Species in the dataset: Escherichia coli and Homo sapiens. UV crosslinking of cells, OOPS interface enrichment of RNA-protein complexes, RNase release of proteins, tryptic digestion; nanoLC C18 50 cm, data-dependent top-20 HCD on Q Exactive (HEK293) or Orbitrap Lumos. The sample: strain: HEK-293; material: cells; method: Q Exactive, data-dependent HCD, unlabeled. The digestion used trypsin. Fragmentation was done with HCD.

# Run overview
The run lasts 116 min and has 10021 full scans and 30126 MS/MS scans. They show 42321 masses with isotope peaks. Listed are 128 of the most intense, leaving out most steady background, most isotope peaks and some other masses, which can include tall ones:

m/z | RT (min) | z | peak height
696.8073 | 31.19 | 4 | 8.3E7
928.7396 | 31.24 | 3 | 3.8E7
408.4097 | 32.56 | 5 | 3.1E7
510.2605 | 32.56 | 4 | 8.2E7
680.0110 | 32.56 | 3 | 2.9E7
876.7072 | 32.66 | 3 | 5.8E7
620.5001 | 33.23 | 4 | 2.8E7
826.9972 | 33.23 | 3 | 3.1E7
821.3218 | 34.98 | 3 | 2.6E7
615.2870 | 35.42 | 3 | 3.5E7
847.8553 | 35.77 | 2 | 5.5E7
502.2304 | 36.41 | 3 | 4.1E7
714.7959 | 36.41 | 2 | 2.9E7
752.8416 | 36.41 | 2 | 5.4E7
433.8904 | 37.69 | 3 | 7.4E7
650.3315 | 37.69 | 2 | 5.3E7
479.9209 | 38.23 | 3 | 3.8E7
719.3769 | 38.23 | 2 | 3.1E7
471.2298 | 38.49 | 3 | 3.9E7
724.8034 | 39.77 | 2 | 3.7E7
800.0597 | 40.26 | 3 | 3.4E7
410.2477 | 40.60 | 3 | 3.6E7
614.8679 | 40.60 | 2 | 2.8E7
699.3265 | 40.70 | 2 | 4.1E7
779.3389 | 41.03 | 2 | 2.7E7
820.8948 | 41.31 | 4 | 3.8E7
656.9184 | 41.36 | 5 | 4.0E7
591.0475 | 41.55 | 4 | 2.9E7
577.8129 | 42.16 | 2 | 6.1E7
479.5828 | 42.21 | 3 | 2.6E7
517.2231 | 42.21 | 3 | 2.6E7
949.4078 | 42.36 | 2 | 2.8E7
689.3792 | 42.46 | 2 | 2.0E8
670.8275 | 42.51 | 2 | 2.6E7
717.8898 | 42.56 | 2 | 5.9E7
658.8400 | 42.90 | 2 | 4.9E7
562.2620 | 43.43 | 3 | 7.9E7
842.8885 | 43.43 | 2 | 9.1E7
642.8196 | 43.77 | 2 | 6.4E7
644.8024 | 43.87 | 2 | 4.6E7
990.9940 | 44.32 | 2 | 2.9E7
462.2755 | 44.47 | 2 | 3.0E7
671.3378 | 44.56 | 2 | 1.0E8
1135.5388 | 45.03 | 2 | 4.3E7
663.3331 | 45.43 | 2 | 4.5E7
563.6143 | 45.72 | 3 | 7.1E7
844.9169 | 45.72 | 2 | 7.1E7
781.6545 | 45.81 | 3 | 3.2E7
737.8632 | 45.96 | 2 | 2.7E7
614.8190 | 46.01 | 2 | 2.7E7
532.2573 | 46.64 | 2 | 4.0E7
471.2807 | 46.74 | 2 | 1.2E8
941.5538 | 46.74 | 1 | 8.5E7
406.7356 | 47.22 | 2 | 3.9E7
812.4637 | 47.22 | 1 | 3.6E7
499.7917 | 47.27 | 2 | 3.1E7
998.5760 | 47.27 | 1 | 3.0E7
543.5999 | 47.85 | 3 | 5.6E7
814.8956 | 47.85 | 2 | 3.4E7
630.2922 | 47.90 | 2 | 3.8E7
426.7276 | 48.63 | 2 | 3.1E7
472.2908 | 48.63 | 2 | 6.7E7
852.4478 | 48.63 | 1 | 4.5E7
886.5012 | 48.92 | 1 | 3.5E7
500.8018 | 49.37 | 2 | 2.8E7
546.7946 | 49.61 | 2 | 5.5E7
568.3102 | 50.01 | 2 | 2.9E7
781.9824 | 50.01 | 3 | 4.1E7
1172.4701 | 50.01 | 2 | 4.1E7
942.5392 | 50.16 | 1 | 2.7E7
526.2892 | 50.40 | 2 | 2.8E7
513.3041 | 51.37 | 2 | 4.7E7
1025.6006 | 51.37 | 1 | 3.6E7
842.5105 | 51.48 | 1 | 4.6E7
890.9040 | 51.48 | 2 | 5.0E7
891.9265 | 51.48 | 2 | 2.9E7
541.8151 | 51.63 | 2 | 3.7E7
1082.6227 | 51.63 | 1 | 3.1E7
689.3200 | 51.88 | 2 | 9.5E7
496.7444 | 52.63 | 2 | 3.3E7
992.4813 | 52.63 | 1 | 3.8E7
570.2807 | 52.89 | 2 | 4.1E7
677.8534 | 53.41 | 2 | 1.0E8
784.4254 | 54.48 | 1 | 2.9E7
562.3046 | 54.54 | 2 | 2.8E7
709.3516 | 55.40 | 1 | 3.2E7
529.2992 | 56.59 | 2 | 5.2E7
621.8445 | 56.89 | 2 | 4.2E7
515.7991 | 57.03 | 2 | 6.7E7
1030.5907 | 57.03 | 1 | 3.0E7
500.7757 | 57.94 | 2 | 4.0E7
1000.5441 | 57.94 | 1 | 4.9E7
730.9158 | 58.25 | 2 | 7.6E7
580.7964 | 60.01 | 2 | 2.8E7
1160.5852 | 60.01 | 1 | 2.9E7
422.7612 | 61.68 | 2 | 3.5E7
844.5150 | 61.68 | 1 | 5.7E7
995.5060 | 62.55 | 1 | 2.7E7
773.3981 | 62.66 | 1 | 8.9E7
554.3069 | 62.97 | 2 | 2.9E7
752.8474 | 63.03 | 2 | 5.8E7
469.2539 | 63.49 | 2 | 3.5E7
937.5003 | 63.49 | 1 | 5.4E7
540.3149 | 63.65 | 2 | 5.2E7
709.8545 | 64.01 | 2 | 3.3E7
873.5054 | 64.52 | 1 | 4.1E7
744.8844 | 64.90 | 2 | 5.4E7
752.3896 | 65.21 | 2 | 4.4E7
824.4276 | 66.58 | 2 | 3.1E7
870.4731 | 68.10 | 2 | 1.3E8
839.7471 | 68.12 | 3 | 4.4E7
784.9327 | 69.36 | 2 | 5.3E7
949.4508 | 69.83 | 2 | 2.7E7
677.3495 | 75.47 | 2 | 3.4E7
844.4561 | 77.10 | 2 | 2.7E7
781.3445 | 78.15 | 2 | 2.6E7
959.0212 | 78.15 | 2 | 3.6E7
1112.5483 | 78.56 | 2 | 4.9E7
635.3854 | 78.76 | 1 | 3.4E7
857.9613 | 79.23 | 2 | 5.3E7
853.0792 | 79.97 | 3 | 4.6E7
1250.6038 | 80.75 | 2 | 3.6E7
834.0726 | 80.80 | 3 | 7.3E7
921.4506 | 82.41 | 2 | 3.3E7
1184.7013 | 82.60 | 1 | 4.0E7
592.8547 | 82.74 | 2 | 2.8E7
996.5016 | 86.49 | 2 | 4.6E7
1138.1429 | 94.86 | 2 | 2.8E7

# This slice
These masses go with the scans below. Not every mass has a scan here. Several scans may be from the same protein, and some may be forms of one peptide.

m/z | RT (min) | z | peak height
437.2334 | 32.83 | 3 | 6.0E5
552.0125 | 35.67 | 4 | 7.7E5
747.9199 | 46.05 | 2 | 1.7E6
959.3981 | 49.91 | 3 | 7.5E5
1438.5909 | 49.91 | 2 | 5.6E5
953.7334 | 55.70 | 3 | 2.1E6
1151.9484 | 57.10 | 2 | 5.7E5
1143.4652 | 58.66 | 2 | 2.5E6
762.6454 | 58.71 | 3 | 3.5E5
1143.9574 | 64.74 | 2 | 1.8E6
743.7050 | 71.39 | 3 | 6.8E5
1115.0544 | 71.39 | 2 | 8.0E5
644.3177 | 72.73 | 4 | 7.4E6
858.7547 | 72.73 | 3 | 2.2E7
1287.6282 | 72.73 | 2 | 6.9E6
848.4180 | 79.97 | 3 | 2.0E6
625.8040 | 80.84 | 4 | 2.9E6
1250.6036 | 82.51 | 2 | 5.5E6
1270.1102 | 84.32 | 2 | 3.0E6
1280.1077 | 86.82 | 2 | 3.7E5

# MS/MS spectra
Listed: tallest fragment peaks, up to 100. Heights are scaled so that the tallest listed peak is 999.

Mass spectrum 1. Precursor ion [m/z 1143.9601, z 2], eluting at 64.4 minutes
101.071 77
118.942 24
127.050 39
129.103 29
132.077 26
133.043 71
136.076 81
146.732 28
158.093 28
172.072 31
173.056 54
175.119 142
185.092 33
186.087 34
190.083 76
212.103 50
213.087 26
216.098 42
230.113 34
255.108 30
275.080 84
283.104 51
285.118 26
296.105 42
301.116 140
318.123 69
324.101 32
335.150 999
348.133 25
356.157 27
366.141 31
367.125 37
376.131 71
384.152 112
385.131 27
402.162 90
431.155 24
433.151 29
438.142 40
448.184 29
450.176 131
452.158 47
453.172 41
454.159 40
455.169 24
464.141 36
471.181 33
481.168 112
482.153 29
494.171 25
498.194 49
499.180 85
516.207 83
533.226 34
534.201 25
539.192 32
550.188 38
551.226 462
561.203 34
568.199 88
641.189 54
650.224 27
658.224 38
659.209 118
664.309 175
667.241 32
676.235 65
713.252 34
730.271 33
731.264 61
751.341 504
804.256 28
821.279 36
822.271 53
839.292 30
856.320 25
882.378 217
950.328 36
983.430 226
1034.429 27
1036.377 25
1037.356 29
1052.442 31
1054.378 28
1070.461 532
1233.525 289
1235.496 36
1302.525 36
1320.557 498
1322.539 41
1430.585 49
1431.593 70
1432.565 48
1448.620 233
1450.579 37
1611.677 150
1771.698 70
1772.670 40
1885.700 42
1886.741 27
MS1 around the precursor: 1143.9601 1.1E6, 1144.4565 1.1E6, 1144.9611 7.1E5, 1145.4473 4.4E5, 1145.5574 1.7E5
Possible identities:
  N(+0.98)GQTNC(+57.02)YQSYSTMSITDC(+57.02)R, very likely, 95%
Assignments:
- y_1, 175.119
- y_2, 335.150
- y_3, 450.176
- y_4, 551.226
- y_5, 664.309
- y_6, 751.341
- y_7, 882.378
- y_8, 983.430
- y_9, 1070.461
- y_10, 1233.525
- y_11, 1320.557
- y_12, 1448.620
- y_13, 1611.677
- y_14, 1771.698
- b_2, 173.056
- b_3, 301.116
- b_4, 402.162
- b_5, 516.207
- b_6, 676.235
- b_7, 839.292
- y_1-NH3, 158.093
- y_2-NH3, 318.123
- y_3-NH3, 433.151
- y_4-NH3, 534.201
- y_9-H2O, 1052.442
- y_12-NH3, 1431.593
- b_3-H2O, 283.104
- b_4-H2O, 384.152
- b_4-NH3, 385.131
- b_5-H2O, 498.194
- b_5-NH3, 499.180
- b_6-H2O, 658.224
- b_6-NH3, 659.209
- b_7-NH3, 822.271
- b_8-NH3, 950.328
- b_9-H2O, 1036.377
- b_9-NH3, 1037.356
- internal GQ, 186.087
- internal QT-H2O, 212.103
- internal TN, 216.098
- internal QT, 230.113
- internal NC(+57.02), 275.080
- internal C(+57.02)Y-CO, 296.105
- internal C(+57.02)Y, 324.101
- internal TNC(+57.02), 376.131
- internal NC(+57.02)Y, 438.142
- internal C(+57.02)YQ, 452.158
- internal TNC(+57.02)Y, 539.192
- Q immonium, 101.071
- C(cam) immonium, 133.043
- Y immonium, 136.076

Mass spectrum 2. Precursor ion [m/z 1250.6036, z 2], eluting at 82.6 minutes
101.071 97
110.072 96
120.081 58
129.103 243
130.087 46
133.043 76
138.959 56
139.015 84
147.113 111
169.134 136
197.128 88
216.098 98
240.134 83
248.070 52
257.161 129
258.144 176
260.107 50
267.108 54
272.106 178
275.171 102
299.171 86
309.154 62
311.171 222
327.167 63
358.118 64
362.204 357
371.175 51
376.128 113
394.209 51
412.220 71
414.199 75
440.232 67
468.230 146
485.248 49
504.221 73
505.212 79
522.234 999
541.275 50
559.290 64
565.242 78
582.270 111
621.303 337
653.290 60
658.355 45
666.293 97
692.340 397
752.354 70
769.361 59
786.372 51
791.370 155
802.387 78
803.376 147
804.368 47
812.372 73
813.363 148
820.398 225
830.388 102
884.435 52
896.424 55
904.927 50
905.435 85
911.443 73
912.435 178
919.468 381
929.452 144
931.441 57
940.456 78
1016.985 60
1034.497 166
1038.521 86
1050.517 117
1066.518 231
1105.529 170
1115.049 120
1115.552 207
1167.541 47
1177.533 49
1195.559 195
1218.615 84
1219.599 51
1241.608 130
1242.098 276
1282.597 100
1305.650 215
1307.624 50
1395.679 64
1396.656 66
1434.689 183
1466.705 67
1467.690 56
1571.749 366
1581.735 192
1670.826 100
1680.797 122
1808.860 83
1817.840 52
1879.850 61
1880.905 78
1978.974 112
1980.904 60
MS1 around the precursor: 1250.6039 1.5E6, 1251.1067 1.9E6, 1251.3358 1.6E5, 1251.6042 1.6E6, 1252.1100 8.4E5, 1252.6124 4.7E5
Possible identities:
  C(+39.99)KPVNTFVHESLADVQAVC(+57.02)SQK, likely, 75%
Assignments:
- y_1, 147.113
- y_2, 275.171
- y_3, 362.204
- y_4, 522.234
- y_5, 621.303
- y_6, 692.340
- y_7, 820.398
- y_8, 919.468
- y_9, 1034.497
- y_10, 1105.529
- y_11, 1218.615
- y_12, 1305.650
- y_13, 1434.689
- y_14, 1571.749
- y_14++, 786.372
- y_15, 1670.826
- y_18++, 1016.985
- y_20++, 1115.049
- b_2, 272.106
- b_4, 468.230
- b_5, 582.270
- b_7, 830.388
- b_8, 929.452
- b_9, 1066.518
- b_10, 1195.559
- b_11, 1282.597
- b_12, 1395.679
- b_13, 1466.705
- b_14, 1581.735
- b_14++, 791.370
- b_15, 1680.797
- b_16, 1808.860
- b_16++, 904.927
- b_17++, 940.456
- b_18, 1978.974
- y_1-H2O, 129.103
- y_1-NH3, 130.087
- y_2-H2O, 257.161
- y_2-NH3, 258.144
- y_4-H2O, 504.221
- y_4-NH3, 505.212
- y_7-H2O, 802.387
- y_7-NH3, 803.376
- b_5-NH3, 565.242
- b_6-NH3, 666.293
- b_7-H2O, 812.372
- b_7-NH3, 813.363
- b_8-H2O, 911.443
- b_8-NH3, 912.435
- b_16-NH3++, 896.424
- b_17-H2O++, 931.441
- a_4, 440.232
- a_9, 1038.521
- precursor-H2O++, 1241.608
- precursor-NH3++, 1242.098
- internal PV-CO, 169.134
- internal PV, 197.128
- internal NT, 216.098
- internal C(+57.02)S, 248.070
- internal VC(+57.02), 260.107
- internal HE, 267.108
- internal VQA, 299.171
- internal PVN, 311.171
- internal C(+57.02)SQ-H2O, 358.118
- internal C(+57.02)SQ, 376.128
- internal PVNT, 412.220
- internal ADVQ, 414.199
- internal TFVH, 485.248
- internal PVNTF, 559.290
- internal PVNTFV, 658.355
- Q immonium, 101.071
- H immonium, 110.072
- F immonium, 120.081
- C(cam) immonium, 133.043
- b_16++ M+1, 905.435
- y_20++ M+1, 1115.552

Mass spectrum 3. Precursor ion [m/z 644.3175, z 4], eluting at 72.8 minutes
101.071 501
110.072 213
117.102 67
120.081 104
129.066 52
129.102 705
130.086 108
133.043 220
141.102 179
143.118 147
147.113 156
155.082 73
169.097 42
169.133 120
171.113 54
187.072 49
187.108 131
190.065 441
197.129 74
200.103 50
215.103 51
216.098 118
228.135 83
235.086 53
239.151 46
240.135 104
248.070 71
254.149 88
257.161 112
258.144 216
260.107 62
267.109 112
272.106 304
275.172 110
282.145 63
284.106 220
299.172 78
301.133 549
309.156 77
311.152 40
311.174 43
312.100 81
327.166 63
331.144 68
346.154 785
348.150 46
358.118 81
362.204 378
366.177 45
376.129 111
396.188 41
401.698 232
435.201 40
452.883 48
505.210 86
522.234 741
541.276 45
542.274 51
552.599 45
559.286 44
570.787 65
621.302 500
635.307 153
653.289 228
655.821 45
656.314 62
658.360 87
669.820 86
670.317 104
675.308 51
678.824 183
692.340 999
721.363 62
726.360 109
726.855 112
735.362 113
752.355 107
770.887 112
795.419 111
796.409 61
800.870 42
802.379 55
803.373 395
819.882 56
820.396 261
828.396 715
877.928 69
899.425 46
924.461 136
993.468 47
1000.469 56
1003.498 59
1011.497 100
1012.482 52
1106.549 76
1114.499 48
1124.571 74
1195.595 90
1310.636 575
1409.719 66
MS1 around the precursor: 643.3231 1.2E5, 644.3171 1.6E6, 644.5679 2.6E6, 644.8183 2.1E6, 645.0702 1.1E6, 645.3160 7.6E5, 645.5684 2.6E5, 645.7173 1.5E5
Possible identities:
  (+57.02)-C(+57.02)KPVNTFVHESLADVQAVC(+57.02)SQK, toss-up, 55%
  C(+57.02)K(+57.02)PVNTFVHESLADVQAVC(+57.02)SQK, long shot, 15%
Assignments, assuming the first:
- y_1, 147.113
- y_2, 275.172
- y_3, 362.204
- y_4, 522.234
- y_5, 621.302
- y_5++, 311.152
- y_6, 692.340
- y_7, 820.396
- b_2, 346.154
- b_4, 542.274
- b_5, 656.314
- b_8, 1003.498
- b_9++, 570.787
- b_10++, 635.307
- b_11++, 678.824
- b_11+++, 452.883
- b_12++, 735.362
- b_13++, 770.887
- b_14++, 828.396
- b_14+++, 552.599
- b_15++, 877.928
- y_1-H2O, 129.102
- y_1-NH3, 130.086
- y_2-H2O, 257.161
- y_2-NH3, 258.144
- y_4-NH3, 505.210
- y_6-NH3, 675.308
- y_7-H2O, 802.379
- y_7-NH3, 803.373
- y_7-H2O++, 401.698
- y_20-NH3++, 1106.549
- b_11-H2O++, 669.820
- b_11-NH3++, 670.317
- b_12-H2O++, 726.360
- b_12-NH3++, 726.855
- b_14-NH3++, 819.882
- a_1, 190.065
- internal AV-CO, 143.118
- internal PV-CO, 169.133
- internal AV, 171.113
- internal AD, 187.072
- internal DV-CO, 187.108
- internal PV, 197.129
- internal QA, 200.103
- internal DV, 215.103
- internal NT, 216.098
- internal VQ, 228.135
- internal C(+57.02)S, 248.070
- internal VC(+57.02), 260.107
- internal HE, 267.109
- internal VQA, 299.172
- internal PVN, 311.174
- internal AVC(+57.02), 331.144
- internal C(+57.02)SQ-H2O, 358.118
- internal VHE, 366.177
- internal C(+57.02)SQ, 376.129
- internal PVNTF, 559.286
- internal PVNTFV, 658.360
- Q immonium, 101.071
- H immonium, 110.072
- F immonium, 120.081
- C(cam) immonium, 133.043

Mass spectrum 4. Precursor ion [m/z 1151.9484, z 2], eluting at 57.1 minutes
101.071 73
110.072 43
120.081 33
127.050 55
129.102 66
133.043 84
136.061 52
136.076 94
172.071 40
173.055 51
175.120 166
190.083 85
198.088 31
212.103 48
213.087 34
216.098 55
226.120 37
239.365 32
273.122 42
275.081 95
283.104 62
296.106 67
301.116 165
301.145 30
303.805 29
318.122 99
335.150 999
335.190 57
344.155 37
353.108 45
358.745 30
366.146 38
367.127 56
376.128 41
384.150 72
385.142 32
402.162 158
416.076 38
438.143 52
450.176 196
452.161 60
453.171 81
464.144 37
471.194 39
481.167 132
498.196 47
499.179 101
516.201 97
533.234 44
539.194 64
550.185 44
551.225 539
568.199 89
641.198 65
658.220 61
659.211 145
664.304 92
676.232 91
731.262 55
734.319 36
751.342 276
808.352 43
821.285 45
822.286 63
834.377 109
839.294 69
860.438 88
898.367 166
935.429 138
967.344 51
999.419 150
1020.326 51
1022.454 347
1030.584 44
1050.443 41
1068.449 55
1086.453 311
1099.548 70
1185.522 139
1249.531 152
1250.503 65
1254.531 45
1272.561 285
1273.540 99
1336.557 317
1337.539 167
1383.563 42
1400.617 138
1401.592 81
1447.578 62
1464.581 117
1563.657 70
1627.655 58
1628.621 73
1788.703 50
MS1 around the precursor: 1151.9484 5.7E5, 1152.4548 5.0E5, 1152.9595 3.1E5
Relative to scan 1, the neutral mass is about 15.98 Da heavier. Shared peaks include scan 1's b_6, b_7, y_1, y_2, y_3, y_4, y_5 and y_6. Shifted by that mass: scan 1's y_7 to 898.367, y_8 to 999.419, y_9 to 1086.453, y_11 to 1336.557, y_12 to 1464.581.
Possible identities:
  N(+0.98)GQTNC(+57.02)YQSYSTM(+15.99)SITDC(+57.02)R, near certain, 98%
Assignments:
- y_1, 175.120
- y_2, 335.150
- y_3, 450.176
- y_4, 551.225
- y_5, 664.304
- y_6, 751.342
- y_7, 898.367
- y_8, 999.419
- y_9, 1086.453
- y_10, 1249.531
- y_11, 1336.557
- y_12, 1464.581
- y_13, 1627.655
- b_2, 173.055
- b_3, 301.116
- b_4, 402.162
- b_5, 516.201
- b_6, 676.232
- b_7, 839.294
- b_8, 967.344
- y_2-NH3, 318.122
- y_6-NH3, 734.319
- y_7-CH4SO, 834.377
- y_8-CH4SO, 935.429
- y_9-CH4SO, 1022.454
- y_9-H2O, 1068.449
- y_10-CH4SO, 1185.522
- y_12-NH3, 1447.578
- b_3-H2O, 283.104
- b_4-H2O, 384.150
- b_4-NH3, 385.142
- b_5-H2O, 498.196
- b_5-NH3, 499.179
- b_6-H2O, 658.220
- b_6-NH3, 659.211
- b_7-H2O, 821.285
- b_7-NH3, 822.286
- a_3, 273.122
- internal TN-H2O, 198.088
- internal TN, 216.098
- internal NC(+57.02), 275.081
- internal QTN, 344.155
- internal TNC(+57.02), 376.128
- internal NC(+57.02)Y, 438.143
- internal C(+57.02)YQ, 452.161
- internal TNC(+57.02)Y, 539.194
- Q immonium, 101.071
- C(cam) immonium, 133.043
- Y immonium, 136.076

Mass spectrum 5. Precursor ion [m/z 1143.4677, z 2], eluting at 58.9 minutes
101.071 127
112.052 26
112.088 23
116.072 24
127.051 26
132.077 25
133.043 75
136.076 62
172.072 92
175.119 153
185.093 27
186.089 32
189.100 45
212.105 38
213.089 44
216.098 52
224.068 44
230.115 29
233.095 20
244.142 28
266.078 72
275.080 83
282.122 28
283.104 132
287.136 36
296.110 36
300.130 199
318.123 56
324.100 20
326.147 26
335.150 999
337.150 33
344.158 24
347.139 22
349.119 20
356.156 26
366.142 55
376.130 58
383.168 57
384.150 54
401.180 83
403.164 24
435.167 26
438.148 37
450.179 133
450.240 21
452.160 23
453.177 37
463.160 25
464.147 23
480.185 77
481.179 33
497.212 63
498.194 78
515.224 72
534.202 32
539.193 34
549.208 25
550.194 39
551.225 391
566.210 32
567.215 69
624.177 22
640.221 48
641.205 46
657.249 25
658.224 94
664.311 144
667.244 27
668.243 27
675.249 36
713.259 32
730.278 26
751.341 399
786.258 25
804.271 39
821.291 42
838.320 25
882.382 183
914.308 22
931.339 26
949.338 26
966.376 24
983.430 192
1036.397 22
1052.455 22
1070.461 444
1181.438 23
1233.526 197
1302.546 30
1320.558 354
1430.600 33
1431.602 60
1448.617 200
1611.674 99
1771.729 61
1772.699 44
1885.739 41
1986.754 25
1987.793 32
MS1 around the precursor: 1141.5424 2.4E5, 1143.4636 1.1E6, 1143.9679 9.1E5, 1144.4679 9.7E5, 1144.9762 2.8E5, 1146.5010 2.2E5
Relative to scan 1, the neutral mass is about 0.98 Da lighter. Recurring here: scan 1's y_6, y_7, y_8, y_9, y_10, y_11, y_12 and y_13. Moved by the same mass: that scan's b_2 to 172.072, b_3 to 300.130, b_4 to 401.180, b_5 to 515.224, b_6 to 675.249.
Possible identities:
  NGQTNC(+57.02)YQSYSTMSITDC(+57.02)R, near certain, 99%
Assignments:
- y_1, 175.119
- y_2, 335.150
- y_3, 450.179
- y_4, 551.225
- y_5, 664.311
- y_6, 751.341
- y_7, 882.382
- y_8, 983.430
- y_9, 1070.461
- y_10, 1233.526
- y_11, 1320.558
- y_12, 1448.617
- y_13, 1611.674
- y_15, 1885.739
- b_2, 172.072
- b_3, 300.130
- b_4, 401.180
- b_5, 515.224
- b_6, 675.249
- b_7, 838.320
- b_8, 966.376
- y_2-NH3, 318.123
- y_4-NH3, 534.202
- y_9-H2O, 1052.455
- y_11-H2O, 1302.546
- y_12-H2O, 1430.600
- y_12-NH3, 1431.602
- b_3-H2O, 282.122
- b_3-NH3, 283.104
- b_4-H2O, 383.168
- b_4-NH3, 384.150
- b_5-H2O, 497.212
- b_5-NH3, 498.194
- b_6-H2O, 657.249
- b_6-NH3, 658.224
- b_7-NH3, 821.291
- internal GQ, 186.089
- internal QT-H2O, 212.105
- internal TN, 216.098
- internal QT, 230.115
- internal TM, 233.095
- internal NC(+57.02), 275.080
- internal GQT, 287.136
- internal C(+57.02)Y-CO, 296.110
- internal C(+57.02)Y, 324.100
- internal QTN-H2O, 326.147
- internal QTN, 344.158
- internal TNC(+57.02), 376.130
- internal NC(+57.02)Y, 438.148
- internal C(+57.02)YQ, 452.160
- internal TNC(+57.02)Y, 539.193
- Q immonium, 101.071
- R-NH3 immonium, 112.088
- C(cam) immonium, 133.043
- Y immonium, 136.076

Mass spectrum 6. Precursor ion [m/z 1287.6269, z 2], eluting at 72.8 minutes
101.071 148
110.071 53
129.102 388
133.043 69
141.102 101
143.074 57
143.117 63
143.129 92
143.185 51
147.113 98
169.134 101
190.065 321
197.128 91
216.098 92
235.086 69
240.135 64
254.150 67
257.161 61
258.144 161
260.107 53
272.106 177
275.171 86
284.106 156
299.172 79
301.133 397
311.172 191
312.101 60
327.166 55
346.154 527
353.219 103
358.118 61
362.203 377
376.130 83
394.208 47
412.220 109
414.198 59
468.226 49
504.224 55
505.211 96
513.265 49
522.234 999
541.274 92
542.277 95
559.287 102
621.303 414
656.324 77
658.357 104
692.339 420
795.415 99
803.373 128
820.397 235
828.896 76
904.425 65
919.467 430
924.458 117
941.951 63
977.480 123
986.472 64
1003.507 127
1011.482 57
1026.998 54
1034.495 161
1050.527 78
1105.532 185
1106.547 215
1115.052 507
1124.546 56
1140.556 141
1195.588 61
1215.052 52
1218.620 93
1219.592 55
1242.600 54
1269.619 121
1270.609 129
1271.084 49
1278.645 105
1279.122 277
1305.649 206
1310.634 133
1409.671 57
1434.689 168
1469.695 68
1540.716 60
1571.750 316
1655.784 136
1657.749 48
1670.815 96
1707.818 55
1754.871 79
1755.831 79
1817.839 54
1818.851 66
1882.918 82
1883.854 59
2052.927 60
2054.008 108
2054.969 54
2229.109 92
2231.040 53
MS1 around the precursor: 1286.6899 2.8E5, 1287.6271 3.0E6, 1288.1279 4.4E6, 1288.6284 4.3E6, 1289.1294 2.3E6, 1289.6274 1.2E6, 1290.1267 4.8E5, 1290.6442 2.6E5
Possible identities:
  C(+57.02)K(+57.02)PVNTFVHESLADVQAVC(+57.02)SQK, toss-up, 55%
  (+57.02)-C(+57.02)KPVNTFVHESLADVQAVC(+57.02)SQK, long shot, 20%
Assignments, assuming the first:
- y_1, 147.113
- y_2, 275.171
- y_3, 362.203
- y_4, 522.234
- y_5, 621.303
- y_6, 692.339
- y_7, 820.397
- y_8, 919.467
- y_9, 1034.495
- y_10, 1105.532
- y_11, 1218.620
- y_12, 1305.649
- y_13, 1434.689
- y_14, 1571.750
- y_15, 1670.815
- y_20, 2229.109
- y_20++, 1115.052
- b_2, 346.154
- b_4, 542.277
- b_5, 656.324
- b_8, 1003.507
- b_9, 1140.556
- b_14, 1655.784
- b_16, 1882.918
- b_16++, 941.951
- b_17++, 977.480
- y_1-H2O, 129.102
- y_2-H2O, 257.161
- y_2-NH3, 258.144
- y_4-H2O, 504.224
- y_4-NH3, 505.211
- y_7-NH3, 803.373
- y_20-NH3++, 1106.547
- b_8-NH3, 986.472
- a_1, 133.043
- precursor-NH3++, 1279.122
- internal PV-CO, 169.134
- internal PV, 197.128
- internal NT, 216.098
- internal VC(+57.02), 260.107
- internal VQA, 299.172
- internal PVN, 311.172
- internal C(+57.02)SQ-H2O, 358.118
- internal C(+57.02)SQ, 376.130
- internal PVNT, 412.220
- internal ADVQ, 414.198
- internal PVNTF, 559.287
- internal PVNTFV, 658.357
- Q immonium, 101.071
- H immonium, 110.071

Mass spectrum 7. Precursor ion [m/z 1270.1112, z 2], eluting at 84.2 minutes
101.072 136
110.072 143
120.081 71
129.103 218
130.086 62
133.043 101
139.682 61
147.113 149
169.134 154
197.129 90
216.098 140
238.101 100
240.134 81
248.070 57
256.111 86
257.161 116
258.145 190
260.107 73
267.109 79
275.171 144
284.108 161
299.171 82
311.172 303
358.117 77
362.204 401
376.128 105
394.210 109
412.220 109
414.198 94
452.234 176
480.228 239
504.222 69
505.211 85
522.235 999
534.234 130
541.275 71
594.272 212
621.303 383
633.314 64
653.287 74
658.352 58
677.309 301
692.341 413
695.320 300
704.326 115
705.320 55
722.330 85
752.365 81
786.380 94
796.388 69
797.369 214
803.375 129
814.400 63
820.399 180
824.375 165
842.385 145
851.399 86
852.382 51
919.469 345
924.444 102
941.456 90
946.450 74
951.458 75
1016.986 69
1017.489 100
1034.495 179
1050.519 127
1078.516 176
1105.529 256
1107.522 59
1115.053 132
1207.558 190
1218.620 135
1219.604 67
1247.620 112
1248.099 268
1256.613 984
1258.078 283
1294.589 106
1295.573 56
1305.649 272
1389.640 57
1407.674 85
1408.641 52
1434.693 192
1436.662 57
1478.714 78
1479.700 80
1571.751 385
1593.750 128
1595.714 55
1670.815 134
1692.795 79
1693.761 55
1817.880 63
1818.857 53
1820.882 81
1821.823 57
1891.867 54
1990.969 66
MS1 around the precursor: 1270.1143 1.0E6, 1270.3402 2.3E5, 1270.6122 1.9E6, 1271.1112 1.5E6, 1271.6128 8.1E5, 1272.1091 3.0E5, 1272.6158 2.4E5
Possible identities: no reliable match

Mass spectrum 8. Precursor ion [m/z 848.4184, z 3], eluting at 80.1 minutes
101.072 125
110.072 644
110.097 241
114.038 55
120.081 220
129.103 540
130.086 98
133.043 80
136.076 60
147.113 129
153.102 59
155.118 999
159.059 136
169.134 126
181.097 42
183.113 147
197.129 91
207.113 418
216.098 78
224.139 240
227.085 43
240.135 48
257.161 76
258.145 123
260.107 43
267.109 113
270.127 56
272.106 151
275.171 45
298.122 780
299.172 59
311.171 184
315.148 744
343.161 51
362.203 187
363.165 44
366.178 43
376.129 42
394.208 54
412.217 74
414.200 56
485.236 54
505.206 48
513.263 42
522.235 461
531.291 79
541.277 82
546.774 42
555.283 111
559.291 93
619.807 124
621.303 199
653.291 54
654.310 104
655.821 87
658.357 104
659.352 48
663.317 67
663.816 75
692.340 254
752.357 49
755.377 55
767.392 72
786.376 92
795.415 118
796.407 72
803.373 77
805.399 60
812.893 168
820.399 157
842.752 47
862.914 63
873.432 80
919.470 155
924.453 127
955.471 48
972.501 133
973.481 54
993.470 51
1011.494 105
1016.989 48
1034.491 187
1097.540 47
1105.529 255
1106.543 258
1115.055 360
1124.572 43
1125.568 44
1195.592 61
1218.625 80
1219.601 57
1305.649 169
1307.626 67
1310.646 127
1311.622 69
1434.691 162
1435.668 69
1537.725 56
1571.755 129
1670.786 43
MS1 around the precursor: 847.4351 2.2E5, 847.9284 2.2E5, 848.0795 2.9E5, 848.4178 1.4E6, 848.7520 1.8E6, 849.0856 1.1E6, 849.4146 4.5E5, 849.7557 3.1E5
Possible identities:
  (+26.02)-C(+57.02)KPVNTFVHESLADVQAVC(+57.02)SQK, very likely, 85%
Assignments:
- y_1, 147.113
- y_2, 275.171
- y_3, 362.203
- y_4, 522.235
- y_5, 621.303
- y_6, 692.340
- y_7, 820.399
- y_8, 919.470
- y_9, 1034.491
- y_10, 1105.529
- y_11, 1218.625
- y_12, 1305.649
- y_13, 1434.691
- y_14, 1571.755
- y_14++, 786.376
- y_18++, 1016.989
- y_20++, 1115.055
- b_2, 315.148
- b_7, 873.432
- b_8, 972.501
- b_9++, 555.283
- b_10++, 619.807
- b_11++, 663.317
- b_13++, 755.377
- b_14++, 812.893
- y_1-H2O, 129.103
- y_1-NH3, 130.086
- y_2-H2O, 257.161
- y_2-NH3, 258.145
- y_4-NH3, 505.206
- y_7-NH3, 803.373
- y_20-NH3++, 1106.543
- b_2-NH3, 298.122
- b_8-NH3, 955.471
- b_9-NH3++, 546.774
- b_11-H2O, 1307.626
- b_11-H2O++, 654.310
- a_1, 159.059
- precursor-NH3+++, 842.752
- internal PV-CO, 169.134
- internal PV, 197.129
- internal NT, 216.098
- internal VC(+57.02), 260.107
- internal HE, 267.109
- internal VQA, 299.172
- internal PVN, 311.171
- internal DVQ, 343.161
- internal NTF, 363.165
- internal VHE, 366.178
- internal C(+57.02)SQ, 376.129
- internal PVNT, 412.217
- internal ADVQ, 414.200
- internal PVNTF, 559.291
- internal PVNTFV, 658.357
- Q immonium, 101.072
- H immonium, 110.072
- F immonium, 120.081
- C(cam) immonium, 133.043
- b_11++ M+1, 663.816

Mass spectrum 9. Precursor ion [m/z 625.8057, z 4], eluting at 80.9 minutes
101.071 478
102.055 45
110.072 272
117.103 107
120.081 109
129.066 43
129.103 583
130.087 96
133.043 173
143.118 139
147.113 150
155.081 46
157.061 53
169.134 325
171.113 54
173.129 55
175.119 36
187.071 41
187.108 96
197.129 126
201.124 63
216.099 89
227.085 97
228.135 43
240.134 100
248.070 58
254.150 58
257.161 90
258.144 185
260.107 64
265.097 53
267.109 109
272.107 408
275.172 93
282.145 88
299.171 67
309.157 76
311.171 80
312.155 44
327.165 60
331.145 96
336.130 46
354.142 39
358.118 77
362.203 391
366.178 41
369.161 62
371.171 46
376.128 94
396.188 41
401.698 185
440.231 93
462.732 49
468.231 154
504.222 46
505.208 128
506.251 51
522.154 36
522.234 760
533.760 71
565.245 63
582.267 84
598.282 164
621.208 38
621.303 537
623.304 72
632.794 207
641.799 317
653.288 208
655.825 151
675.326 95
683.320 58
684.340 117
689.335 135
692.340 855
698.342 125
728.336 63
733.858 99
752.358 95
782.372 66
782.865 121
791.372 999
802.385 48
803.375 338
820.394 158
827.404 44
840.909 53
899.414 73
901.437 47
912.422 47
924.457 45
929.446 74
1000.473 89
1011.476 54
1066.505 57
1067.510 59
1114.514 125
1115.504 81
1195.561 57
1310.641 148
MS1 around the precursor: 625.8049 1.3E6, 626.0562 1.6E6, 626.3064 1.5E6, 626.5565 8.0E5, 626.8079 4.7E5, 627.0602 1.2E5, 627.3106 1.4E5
Compared with scan 8, the neutral mass is about 43.04 Da lighter. Recurring here: that scan's y_1, y_2, y_3, y_4, y_5, y_6 and y_7. Shifted by that mass, divided by the ion's charge: that scan's b_2 to 272.107, b_8 to 929.446, b_9++ to 533.760, b_10++ to 598.282, b_11++ to 641.799.
Possible identities:
  C(+39.99)KPVNTFVHESLADVQAVC(+57.02)SQK, likely, 75%
Assignments:
- y_1, 147.113
- y_2, 275.172
- y_3, 362.203
- y_4, 522.234
- y_5, 621.303
- y_6, 692.340
- y_7, 820.394
- b_2, 272.107
- b_3, 369.161
- b_4, 468.231
- b_5, 582.267
- b_6, 683.320
- b_8, 929.446
- b_9, 1066.505
- b_9++, 533.760
- b_10, 1195.561
- b_10++, 598.282
- b_11++, 641.799
- b_12++, 698.342
- b_13++, 733.858
- b_14++, 791.372
- b_15++, 840.909
- y_1-H2O, 129.103
- y_1-NH3, 130.087
- y_2-H2O, 257.161
- y_2-NH3, 258.144
- y_4-H2O, 504.222
- y_4-NH3, 505.208
- y_7-H2O, 802.385
- y_7-NH3, 803.375
- y_7-H2O++, 401.698
- y_15-NH3++, 827.404
- b_5-NH3, 565.245
- b_8-NH3, 912.422
- b_11-H2O++, 632.794
- b_12-H2O++, 689.335
- b_14-H2O++, 782.372
- b_14-NH3++, 782.865
- a_4, 440.231
- internal AV-CO, 143.118
- internal PV-CO, 169.134
- internal AV, 171.113
- internal SL-CO, 173.129
- internal AD, 187.071
- internal PV, 197.129
- internal SL, 201.124
- internal NT, 216.099
- internal VQ, 228.135
- internal C(+57.02)S, 248.070
- internal VC(+57.02), 260.107
- internal HE, 267.109
- internal VQA, 299.171
- internal PVN, 311.171
- internal AVC(+57.02), 331.145
- internal HES-H2O, 336.130
- internal HES, 354.142
- internal C(+57.02)SQ-H2O, 358.118
- internal VHE, 366.178
- internal C(+57.02)SQ, 376.128
- Q immonium, 101.071
- E immonium, 102.055
- H immonium, 110.072
- F immonium, 120.081
- C(cam) immonium, 133.043
- b_9 M+1, 1067.510

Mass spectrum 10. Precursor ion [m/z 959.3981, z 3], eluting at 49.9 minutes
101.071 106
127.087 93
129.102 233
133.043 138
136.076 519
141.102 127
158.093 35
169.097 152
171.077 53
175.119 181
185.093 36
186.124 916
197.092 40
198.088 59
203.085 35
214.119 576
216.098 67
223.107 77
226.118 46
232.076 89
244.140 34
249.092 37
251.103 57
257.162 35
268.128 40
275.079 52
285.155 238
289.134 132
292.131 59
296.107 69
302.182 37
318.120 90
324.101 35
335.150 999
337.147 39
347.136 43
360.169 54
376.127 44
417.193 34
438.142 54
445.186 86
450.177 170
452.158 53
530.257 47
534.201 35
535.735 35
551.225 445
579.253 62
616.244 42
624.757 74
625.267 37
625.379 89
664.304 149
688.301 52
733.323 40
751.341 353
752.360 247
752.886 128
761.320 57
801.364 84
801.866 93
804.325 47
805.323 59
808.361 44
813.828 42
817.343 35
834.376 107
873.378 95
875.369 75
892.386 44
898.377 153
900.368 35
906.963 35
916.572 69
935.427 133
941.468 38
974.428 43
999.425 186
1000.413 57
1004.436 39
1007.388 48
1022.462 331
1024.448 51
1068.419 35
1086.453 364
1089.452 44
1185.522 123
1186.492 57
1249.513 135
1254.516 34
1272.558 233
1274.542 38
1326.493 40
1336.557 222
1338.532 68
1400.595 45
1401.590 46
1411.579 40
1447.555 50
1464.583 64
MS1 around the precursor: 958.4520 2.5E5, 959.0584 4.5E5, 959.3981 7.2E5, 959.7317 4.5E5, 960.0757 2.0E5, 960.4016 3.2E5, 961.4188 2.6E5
Possible identities:
  NVAC(+57.02)KN(+0.98)GQTNC(+57.02)YQSYSTM(+15.99)SITDC(+57.02)R selected as M+1, very likely, 90%
Assignments:
- y_1, 175.119
- y_2, 335.150
- y_3, 450.177
- y_4, 551.225
- y_5, 664.304
- y_6, 751.341
- y_7, 898.377
- y_8, 999.425
- y_9, 1086.453
- y_10, 1249.513
- y_10++, 625.267
- y_11, 1336.557
- b_2, 214.119
- b_3, 285.155
- b_4, 445.186
- b_6, 688.301
- b_8, 873.378
- b_9, 974.428
- b_11++, 624.757
- b_12, 1411.579
- b_14++, 813.828
- y_1-NH3, 158.093
- y_2-NH3, 318.120
- y_4-NH3, 534.201
- y_6-H2O, 733.323
- y_7-CH4SO, 834.376
- y_8-CH4SO, 935.427
- y_9-CH4SO, 1022.462
- y_10-CH4SO, 1185.522
- y_11-CH4SO, 1272.558
- b_2-NH3, 197.092
- b_3-NH3, 268.128
- b_10-H2O++, 535.735
- b_11-NH3++, 616.244
- b_13-H2O++, 761.320
- b_14-NH3++, 805.323
- a_2, 186.124
- a_3, 257.162
- a_4, 417.193
- internal TN-H2O, 198.088
- internal TN, 216.098
- internal SY-CO, 223.107
- internal AC(+57.02), 232.076
- internal TM(+15.99), 249.092
- internal SY, 251.103
- internal NC(+57.02), 275.079
- internal C(+57.02)K, 289.134
- internal YQ, 292.131
- internal C(+57.02)Y-CO, 296.107
- internal C(+57.02)Y, 324.101
- internal AC(+57.02)K, 360.169
- internal TNC(+57.02), 376.127
- internal NC(+57.02)Y, 438.142
- internal C(+57.02)YQ, 452.158
- Q immonium, 101.071
- C(cam) immonium, 133.043
- Y immonium, 136.076

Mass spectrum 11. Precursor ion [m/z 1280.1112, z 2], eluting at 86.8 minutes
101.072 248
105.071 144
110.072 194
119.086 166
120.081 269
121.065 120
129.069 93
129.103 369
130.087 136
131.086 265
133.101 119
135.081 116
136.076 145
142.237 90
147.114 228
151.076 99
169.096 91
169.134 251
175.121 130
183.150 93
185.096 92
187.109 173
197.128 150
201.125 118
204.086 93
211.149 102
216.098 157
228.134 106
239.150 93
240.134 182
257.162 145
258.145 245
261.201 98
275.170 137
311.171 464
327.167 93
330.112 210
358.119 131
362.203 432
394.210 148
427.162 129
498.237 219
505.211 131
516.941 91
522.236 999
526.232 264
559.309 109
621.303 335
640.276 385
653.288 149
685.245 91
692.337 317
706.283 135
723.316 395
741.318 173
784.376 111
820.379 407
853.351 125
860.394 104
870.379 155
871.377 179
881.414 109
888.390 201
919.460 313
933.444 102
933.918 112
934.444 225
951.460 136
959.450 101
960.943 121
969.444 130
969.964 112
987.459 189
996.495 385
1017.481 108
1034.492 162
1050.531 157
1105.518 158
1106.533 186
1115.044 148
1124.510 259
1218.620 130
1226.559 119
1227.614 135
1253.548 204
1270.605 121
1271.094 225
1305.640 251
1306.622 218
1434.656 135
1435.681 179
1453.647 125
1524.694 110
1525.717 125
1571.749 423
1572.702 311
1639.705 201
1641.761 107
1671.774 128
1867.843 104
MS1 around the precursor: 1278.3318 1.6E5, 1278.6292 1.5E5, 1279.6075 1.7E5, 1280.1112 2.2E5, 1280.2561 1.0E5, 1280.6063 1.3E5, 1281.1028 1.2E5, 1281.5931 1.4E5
Relative to scan 8, the neutral mass is about 15.97 Da heavier. Recurring here: that scan's y_6, y_8, y_9, y_10, y_11, y_12, y_14 and y_20++.
Possible identities:
  C(+57.02)K(+42.01)PVNTFVHESLADVQAVC(+57.02)SQK, toss-up, 55%
  (+42.01)-C(+57.02)KPVNTFVHESLADVQAVC(+57.02)SQK, long shot, 30%
Assignments, assuming the first:
- y_1, 147.114
- y_2, 275.170
- y_3, 362.203
- y_4, 522.236
- y_5, 621.303
- y_6, 692.337
- y_8, 919.460
- y_9, 1034.492
- y_10, 1105.518
- y_11, 1218.620
- y_12, 1305.640
- y_14, 1571.749
- y_20++, 1115.044
- b_13, 1525.717
- b_16++, 934.444
- b_17++, 969.964
- y_1-H2O, 129.103
- y_1-NH3, 130.087
- y_2-H2O, 257.162
- y_2-NH3, 258.145
- y_4-NH3, 505.211
- y_9-NH3, 1017.481
- y_17-NH3++, 951.460
- y_20-NH3++, 1106.533
- precursor-H2O++, 1271.094
- internal PVN, 311.171
- Q immonium, 101.072
- H immonium, 110.072
- F immonium, 120.081

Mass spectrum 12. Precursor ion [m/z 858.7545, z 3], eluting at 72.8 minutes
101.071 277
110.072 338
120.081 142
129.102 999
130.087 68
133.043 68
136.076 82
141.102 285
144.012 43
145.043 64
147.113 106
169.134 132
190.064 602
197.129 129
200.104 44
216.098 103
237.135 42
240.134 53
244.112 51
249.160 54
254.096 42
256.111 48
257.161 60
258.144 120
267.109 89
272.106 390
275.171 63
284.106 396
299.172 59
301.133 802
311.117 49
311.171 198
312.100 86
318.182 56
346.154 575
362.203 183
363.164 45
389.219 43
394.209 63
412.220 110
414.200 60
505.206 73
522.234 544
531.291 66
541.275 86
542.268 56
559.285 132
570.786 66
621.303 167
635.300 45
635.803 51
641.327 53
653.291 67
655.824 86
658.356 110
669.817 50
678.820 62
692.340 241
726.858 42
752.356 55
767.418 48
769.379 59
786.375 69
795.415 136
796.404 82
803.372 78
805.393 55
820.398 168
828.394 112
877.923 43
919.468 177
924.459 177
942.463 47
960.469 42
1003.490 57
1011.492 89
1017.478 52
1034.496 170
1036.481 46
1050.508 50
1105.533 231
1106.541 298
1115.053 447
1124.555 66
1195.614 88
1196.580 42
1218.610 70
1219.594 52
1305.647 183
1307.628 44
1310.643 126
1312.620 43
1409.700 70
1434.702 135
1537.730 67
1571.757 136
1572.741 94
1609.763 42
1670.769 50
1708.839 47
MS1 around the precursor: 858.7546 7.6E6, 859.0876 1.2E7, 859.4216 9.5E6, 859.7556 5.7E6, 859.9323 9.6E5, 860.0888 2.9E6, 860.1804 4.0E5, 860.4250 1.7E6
Relative to scan 8, this peptide measures about 31.01 Da heavier. The peaks in common include scan 8's y_9, y_10, y_11, y_12, y_13, y_14, y_14++ and y_20++. Moved by the same mass, divided by the ion's charge: that scan's b_2 to 346.154, b_8 to 1003.490, b_9++ to 570.786, b_10++ to 635.300, b_11++ to 678.820.
Possible identities:
  C(+57.02)K(+57.02)PVNTFVHESLADVQAVC(+57.02)SQK, toss-up, 60%
  (+57.02)-C(+57.02)KPVNTFVHESLADVQAVC(+57.02)SQK, long shot, 15%
Assignments, assuming the first:
- y_1, 147.113
- y_2, 275.171
- y_3, 362.203
- y_4, 522.234
- y_5, 621.303
- y_6, 692.340
- y_7, 820.398
- y_8, 919.468
- y_9, 1034.496
- y_10, 1105.533
- y_11, 1218.610
- y_12, 1305.647
- y_13, 1434.702
- y_14, 1571.757
- y_14++, 786.375
- y_20++, 1115.053
- b_2, 346.154
- b_4, 542.268
- b_8, 1003.490
- b_9++, 570.786
- b_10++, 635.300
- b_11++, 678.820
- b_14++, 828.394
- b_15++, 877.923
- y_1-H2O, 129.102
- y_1-NH3, 130.087
- y_2-H2O, 257.161
- y_2-NH3, 258.144
- y_4-NH3, 505.206
- y_7-NH3, 803.372
- y_9-NH3, 1017.478
- y_20-NH3++, 1106.541
- b_11-H2O++, 669.817
- b_12-NH3++, 726.858
- a_1, 133.043
- internal PV-CO, 169.134
- internal PV, 197.129
- internal QA, 200.104
- internal NT, 216.098
- internal VH, 237.135
- internal HE, 267.109
- internal VQA, 299.172
- internal PVN, 311.171
- internal NTF, 363.164
- internal PVNT, 412.220
- internal ADVQ, 414.200
- internal PVNTF, 559.285
- internal PVNTFV, 658.356
- Q immonium, 101.071
- H immonium, 110.072
- F immonium, 120.081
- b_10++ M+1, 635.803

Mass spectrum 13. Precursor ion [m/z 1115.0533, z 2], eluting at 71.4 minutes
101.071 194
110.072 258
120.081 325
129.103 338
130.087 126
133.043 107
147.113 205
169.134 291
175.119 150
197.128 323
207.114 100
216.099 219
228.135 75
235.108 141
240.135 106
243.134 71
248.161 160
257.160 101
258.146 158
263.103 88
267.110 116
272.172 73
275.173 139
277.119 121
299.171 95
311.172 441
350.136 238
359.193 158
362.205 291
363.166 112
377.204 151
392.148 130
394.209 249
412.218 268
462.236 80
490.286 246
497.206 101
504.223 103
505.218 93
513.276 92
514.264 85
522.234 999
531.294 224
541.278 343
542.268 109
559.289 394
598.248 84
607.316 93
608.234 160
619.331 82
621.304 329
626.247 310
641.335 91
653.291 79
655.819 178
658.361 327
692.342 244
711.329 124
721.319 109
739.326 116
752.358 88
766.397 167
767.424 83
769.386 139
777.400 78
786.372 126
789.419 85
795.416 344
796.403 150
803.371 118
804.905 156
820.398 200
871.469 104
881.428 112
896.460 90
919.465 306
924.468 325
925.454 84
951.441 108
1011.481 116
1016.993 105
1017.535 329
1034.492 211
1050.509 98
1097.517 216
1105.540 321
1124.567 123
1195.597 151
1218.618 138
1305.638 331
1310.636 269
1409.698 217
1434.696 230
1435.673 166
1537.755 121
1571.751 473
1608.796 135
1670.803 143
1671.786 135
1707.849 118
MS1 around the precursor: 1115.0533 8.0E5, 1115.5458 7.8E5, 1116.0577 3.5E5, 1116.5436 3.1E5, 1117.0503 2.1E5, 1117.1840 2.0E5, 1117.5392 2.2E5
Compared with scan 8, this peptide measures about 314.14 Da lighter. Recurring here: scan 8's y_9, y_10, y_11, y_12, y_13, y_14, y_14++ and y_18++. Moved by the same mass, divided by the ion's charge: that scan's b_7 to 559.289 (b_5 here), b_8 to 658.361 (b_6 here), b_14++ to 655.819 (b_12++ here).
Possible identities:
  PVNTFVHESLADVQAVC(+57.02)SQK, near certain, 99%
Assignments:
- y_1, 147.113
- y_2, 275.173
- y_3, 362.205
- y_4, 522.234
- y_5, 621.304
- y_6, 692.342
- y_7, 820.398
- y_8, 919.465
- y_9, 1034.492
- y_10, 1105.540
- y_11, 1218.618
- y_12, 1305.638
- y_13, 1434.696
- y_14, 1571.751
- y_14++, 786.372
- y_15, 1670.803
- y_18++, 1016.993
- b_2, 197.128
- b_3, 311.172
- b_4, 412.218
- b_5, 559.289
- b_6, 658.361
- b_7, 795.416
- b_8, 924.468
- b_9, 1011.481
- b_10, 1124.567
- b_11, 1195.597
- b_12, 1310.636
- b_12++, 655.819
- b_13, 1409.698
- b_14, 1537.755
- b_14++, 769.386
- b_15, 1608.796
- b_15++, 804.905
- b_16, 1707.849
- y_1-H2O, 129.103
- y_1-NH3, 130.087
- y_2-H2O, 257.160
- y_2-NH3, 258.146
- y_4-H2O, 504.223
- y_4-NH3, 505.218
- y_7-NH3, 803.371
- y_17-NH3++, 951.441
- b_4-H2O, 394.209
- b_5-H2O, 541.278
- b_5-NH3, 542.268
- b_6-NH3, 641.335
- b_7-H2O, 777.400
- b_15-NH3++, 796.403
- b_17-H2O++, 925.454
- a_2, 169.134
- a_5, 531.294
- a_7, 767.424
- a_8, 896.460
- internal NT, 216.099
- internal VQ, 228.135
- internal HE, 267.110
- internal VQA, 299.171
- internal NTF, 363.166
- internal VNTF, 462.236
- Q immonium, 101.071
- H immonium, 110.072
- F immonium, 120.081
- C(cam) immonium, 133.043

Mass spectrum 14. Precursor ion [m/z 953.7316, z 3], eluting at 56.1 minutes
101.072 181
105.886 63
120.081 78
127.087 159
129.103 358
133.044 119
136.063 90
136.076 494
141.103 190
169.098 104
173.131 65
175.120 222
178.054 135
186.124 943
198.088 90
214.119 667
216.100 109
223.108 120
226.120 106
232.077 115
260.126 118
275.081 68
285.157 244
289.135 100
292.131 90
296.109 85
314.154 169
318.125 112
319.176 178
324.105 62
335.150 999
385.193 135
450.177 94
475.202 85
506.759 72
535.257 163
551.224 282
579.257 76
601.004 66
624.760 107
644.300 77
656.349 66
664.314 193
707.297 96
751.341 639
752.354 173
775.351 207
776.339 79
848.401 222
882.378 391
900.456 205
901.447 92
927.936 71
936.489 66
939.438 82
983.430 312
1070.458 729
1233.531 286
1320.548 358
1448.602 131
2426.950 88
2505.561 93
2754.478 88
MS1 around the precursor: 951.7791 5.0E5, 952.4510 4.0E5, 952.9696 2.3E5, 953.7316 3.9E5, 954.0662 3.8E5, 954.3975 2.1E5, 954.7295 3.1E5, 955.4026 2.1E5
Relative to scan 1, this peptide measures about 572.27 Da heavier. Recurring here: scan 1's y_5, y_6, y_7, y_8, y_9, y_10, y_11 and y_12.
Possible identities:
  NVAC(+57.02)KN(+0.98)GQTNC(+57.02)YQSYSTMSITDC(+57.02)R, likely, 75%
  NVAC(+57.02)KNGQTN(+0.98)C(+57.02)YQSYSTMSITDC(+57.02)R, long shot, 10%
Assignments, assuming the first:
- y_1, 175.120
- y_2, 335.150
- y_3, 450.177
- y_4, 551.224
- y_5, 664.314
- y_6, 751.341
- y_7, 882.378
- y_8, 983.430
- y_9, 1070.458
- y_10, 1233.531
- y_11, 1320.548
- y_12, 1448.602
- b_2, 214.119
- b_3, 285.157
- b_11++, 624.760
- y_2-NH3, 318.125
- a_2, 186.124
- internal TN-H2O, 198.088
- internal TN, 216.100
- internal AC(+57.02), 232.077
- internal NC(+57.02), 275.081
- internal C(+57.02)K, 289.135
- internal YQ, 292.131
- Q immonium, 101.072
- C(cam) immonium, 133.044
- Y immonium, 136.076

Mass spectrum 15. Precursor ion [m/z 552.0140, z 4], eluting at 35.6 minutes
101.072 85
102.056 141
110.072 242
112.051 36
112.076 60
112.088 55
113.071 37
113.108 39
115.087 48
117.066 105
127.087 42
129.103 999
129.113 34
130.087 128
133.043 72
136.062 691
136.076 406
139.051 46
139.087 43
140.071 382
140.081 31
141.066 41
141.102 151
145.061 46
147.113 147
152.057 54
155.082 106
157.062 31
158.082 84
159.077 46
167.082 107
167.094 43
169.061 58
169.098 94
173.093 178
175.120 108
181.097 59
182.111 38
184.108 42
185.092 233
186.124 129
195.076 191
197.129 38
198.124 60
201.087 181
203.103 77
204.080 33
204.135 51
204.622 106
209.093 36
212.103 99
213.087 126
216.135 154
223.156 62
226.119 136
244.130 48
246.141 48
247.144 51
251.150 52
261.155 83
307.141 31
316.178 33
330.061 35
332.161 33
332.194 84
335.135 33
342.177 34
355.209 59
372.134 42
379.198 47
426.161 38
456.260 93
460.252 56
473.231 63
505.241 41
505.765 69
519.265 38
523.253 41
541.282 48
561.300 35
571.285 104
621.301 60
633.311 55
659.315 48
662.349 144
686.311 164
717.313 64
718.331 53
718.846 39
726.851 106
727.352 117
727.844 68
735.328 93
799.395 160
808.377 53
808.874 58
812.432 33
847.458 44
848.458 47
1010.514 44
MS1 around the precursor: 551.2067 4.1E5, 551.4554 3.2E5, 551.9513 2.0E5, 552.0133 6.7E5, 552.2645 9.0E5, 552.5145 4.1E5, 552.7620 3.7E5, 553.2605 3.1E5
Possible identities:
  ETGSSKYPNC(+57.02)AYK(+57.02)TTQANK, very likely, 90%
Assignments:
- y_1, 147.113
- y_2, 261.155
- y_3, 332.194
- y_4, 460.252
- y_5, 561.300
- y_6, 662.349
- y_7, 847.458
- y_8, 1010.514
- y_8++, 505.765
- y_9++, 541.282
- y_10++, 621.301
- y_12++, 726.851
- y_13++, 808.377
- y_1-H2O, 129.103
- y_1-NH3, 130.087
- y_2-NH3, 244.130
- y_12-NH3++, 718.331
- b_2-H2O, 213.087
- b_7-H2O, 735.328
- a_1, 102.056
- a_2, 203.103
- internal PNC(+57.02), 372.134
- internal SKY, 379.198
- Q immonium, 101.072
- C(cam) immonium, 133.043
- Y immonium, 136.076
- y_12++ M+1, 727.352
- y_13++ M+1, 808.874
- y_7 M+1, 848.458

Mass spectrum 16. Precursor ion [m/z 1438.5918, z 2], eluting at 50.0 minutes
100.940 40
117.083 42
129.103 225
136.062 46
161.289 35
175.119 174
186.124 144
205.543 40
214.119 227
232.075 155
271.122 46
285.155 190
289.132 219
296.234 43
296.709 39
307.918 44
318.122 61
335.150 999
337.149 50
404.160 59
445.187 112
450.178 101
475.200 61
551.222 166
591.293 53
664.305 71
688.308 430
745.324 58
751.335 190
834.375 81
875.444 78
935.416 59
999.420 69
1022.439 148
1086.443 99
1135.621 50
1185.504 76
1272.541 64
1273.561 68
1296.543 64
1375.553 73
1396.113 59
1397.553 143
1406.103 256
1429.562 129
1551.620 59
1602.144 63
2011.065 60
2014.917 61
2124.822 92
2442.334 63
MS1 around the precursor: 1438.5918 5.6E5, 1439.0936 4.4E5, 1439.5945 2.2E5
Possible identities:
  NVAC(+57.02)KN(+0.98)GQTNC(+57.02)YQSYSTM(+15.99)SITDC(+57.02)R selected as M+1, very likely, 90%
Assignments:
- y_1, 175.119
- y_2, 335.150
- y_3, 450.178
- y_4, 551.222
- y_5, 664.305
- y_6, 751.335
- y_8, 999.420
- y_9, 1086.443
- b_2, 214.119
- b_3, 285.155
- b_4, 445.187
- b_6, 688.308
- b_7, 745.324
- b_18, 2124.822
- y_2-NH3, 318.122
- y_7-CH4SO, 834.375
- a_2, 186.124
- precursor-NH3++, 1429.562
- internal AC(+57.02), 232.075
- internal C(+57.02)K, 289.132
- internal C(+57.02)KN(+0.98), 404.160

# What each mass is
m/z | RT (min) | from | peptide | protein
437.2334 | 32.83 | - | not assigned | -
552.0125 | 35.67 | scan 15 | ETGSSKYPNC(+57.02)AYK(+57.02)TTQANK | RNASE1 of Bos taurus, a contaminant
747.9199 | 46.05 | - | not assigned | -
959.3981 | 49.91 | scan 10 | NVAC(+57.02)KN(+0.98)GQTNC(+57.02)YQSYSTM(+15.99)SITDC(+57.02)R selected as M+1 | RNASE1 of Bos taurus, a contaminant
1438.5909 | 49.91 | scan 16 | NVAC(+57.02)KN(+0.98)GQTNC(+57.02)YQSYSTM(+15.99)SITDC(+57.02)R selected as M+1 | RNASE1 of Bos taurus, a contaminant
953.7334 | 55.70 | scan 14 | NVAC(+57.02)KN(+0.98)GQTNC(+57.02)YQSYSTMSITDC(+57.02)R (uncertain) | RNASE1 of Bos taurus, a contaminant
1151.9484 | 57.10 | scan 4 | N(+0.98)GQTNC(+57.02)YQSYSTM(+15.99)SITDC(+57.02)R | RNASE1 of Bos taurus, a contaminant
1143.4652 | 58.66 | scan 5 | NGQTNC(+57.02)YQSYSTMSITDC(+57.02)R | RNASE1 of Bos taurus, a contaminant
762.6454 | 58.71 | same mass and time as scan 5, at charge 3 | NGQTNC(+57.02)YQSYSTMSITDC(+57.02)R | RNASE1 of Bos taurus, a contaminant
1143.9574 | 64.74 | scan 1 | N(+0.98)GQTNC(+57.02)YQSYSTMSITDC(+57.02)R | RNASE1 of Bos taurus, a contaminant
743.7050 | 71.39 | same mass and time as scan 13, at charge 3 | PVNTFVHESLADVQAVC(+57.02)SQK | RNASE1 of Bos taurus, a contaminant
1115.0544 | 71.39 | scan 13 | PVNTFVHESLADVQAVC(+57.02)SQK | RNASE1 of Bos taurus, a contaminant
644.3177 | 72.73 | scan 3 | (+57.02)-C(+57.02)KPVNTFVHESLADVQAVC(+57.02)SQK (uncertain) | RNASE1 of Bos taurus, a contaminant, if the peptide is right
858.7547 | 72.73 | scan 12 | C(+57.02)K(+57.02)PVNTFVHESLADVQAVC(+57.02)SQK (uncertain) | RNASE1 of Bos taurus, a contaminant, if the peptide is right
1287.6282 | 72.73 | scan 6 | C(+57.02)K(+57.02)PVNTFVHESLADVQAVC(+57.02)SQK (uncertain) | RNASE1 of Bos taurus, a contaminant, if the peptide is right
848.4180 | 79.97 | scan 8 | (+26.02)-C(+57.02)KPVNTFVHESLADVQAVC(+57.02)SQK | RNASE1 of Bos taurus, a contaminant
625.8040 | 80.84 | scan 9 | C(+39.99)KPVNTFVHESLADVQAVC(+57.02)SQK (uncertain) | RNASE1 of Bos taurus, a contaminant, if the peptide is right
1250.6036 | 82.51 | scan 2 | C(+39.99)KPVNTFVHESLADVQAVC(+57.02)SQK (uncertain) | RNASE1 of Bos taurus, a contaminant, if the peptide is right
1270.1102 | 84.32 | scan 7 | not assigned | -
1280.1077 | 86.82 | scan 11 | C(+57.02)K(+42.01)PVNTFVHESLADVQAVC(+57.02)SQK (site uncertain) | RNASE1 of Bos taurus, a contaminant

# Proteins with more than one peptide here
- Scans 1, 4, 5, 8, 10, 11, 13, 14, 15 and 16: 5 peptides of Ribonuclease pancreatic (RNASE1, P61823, Bos taurus), a common contaminant. These scans cover residues 66-130 of its 150 residues. Scans 2, 3, 6, 9 and 12 may belong here too.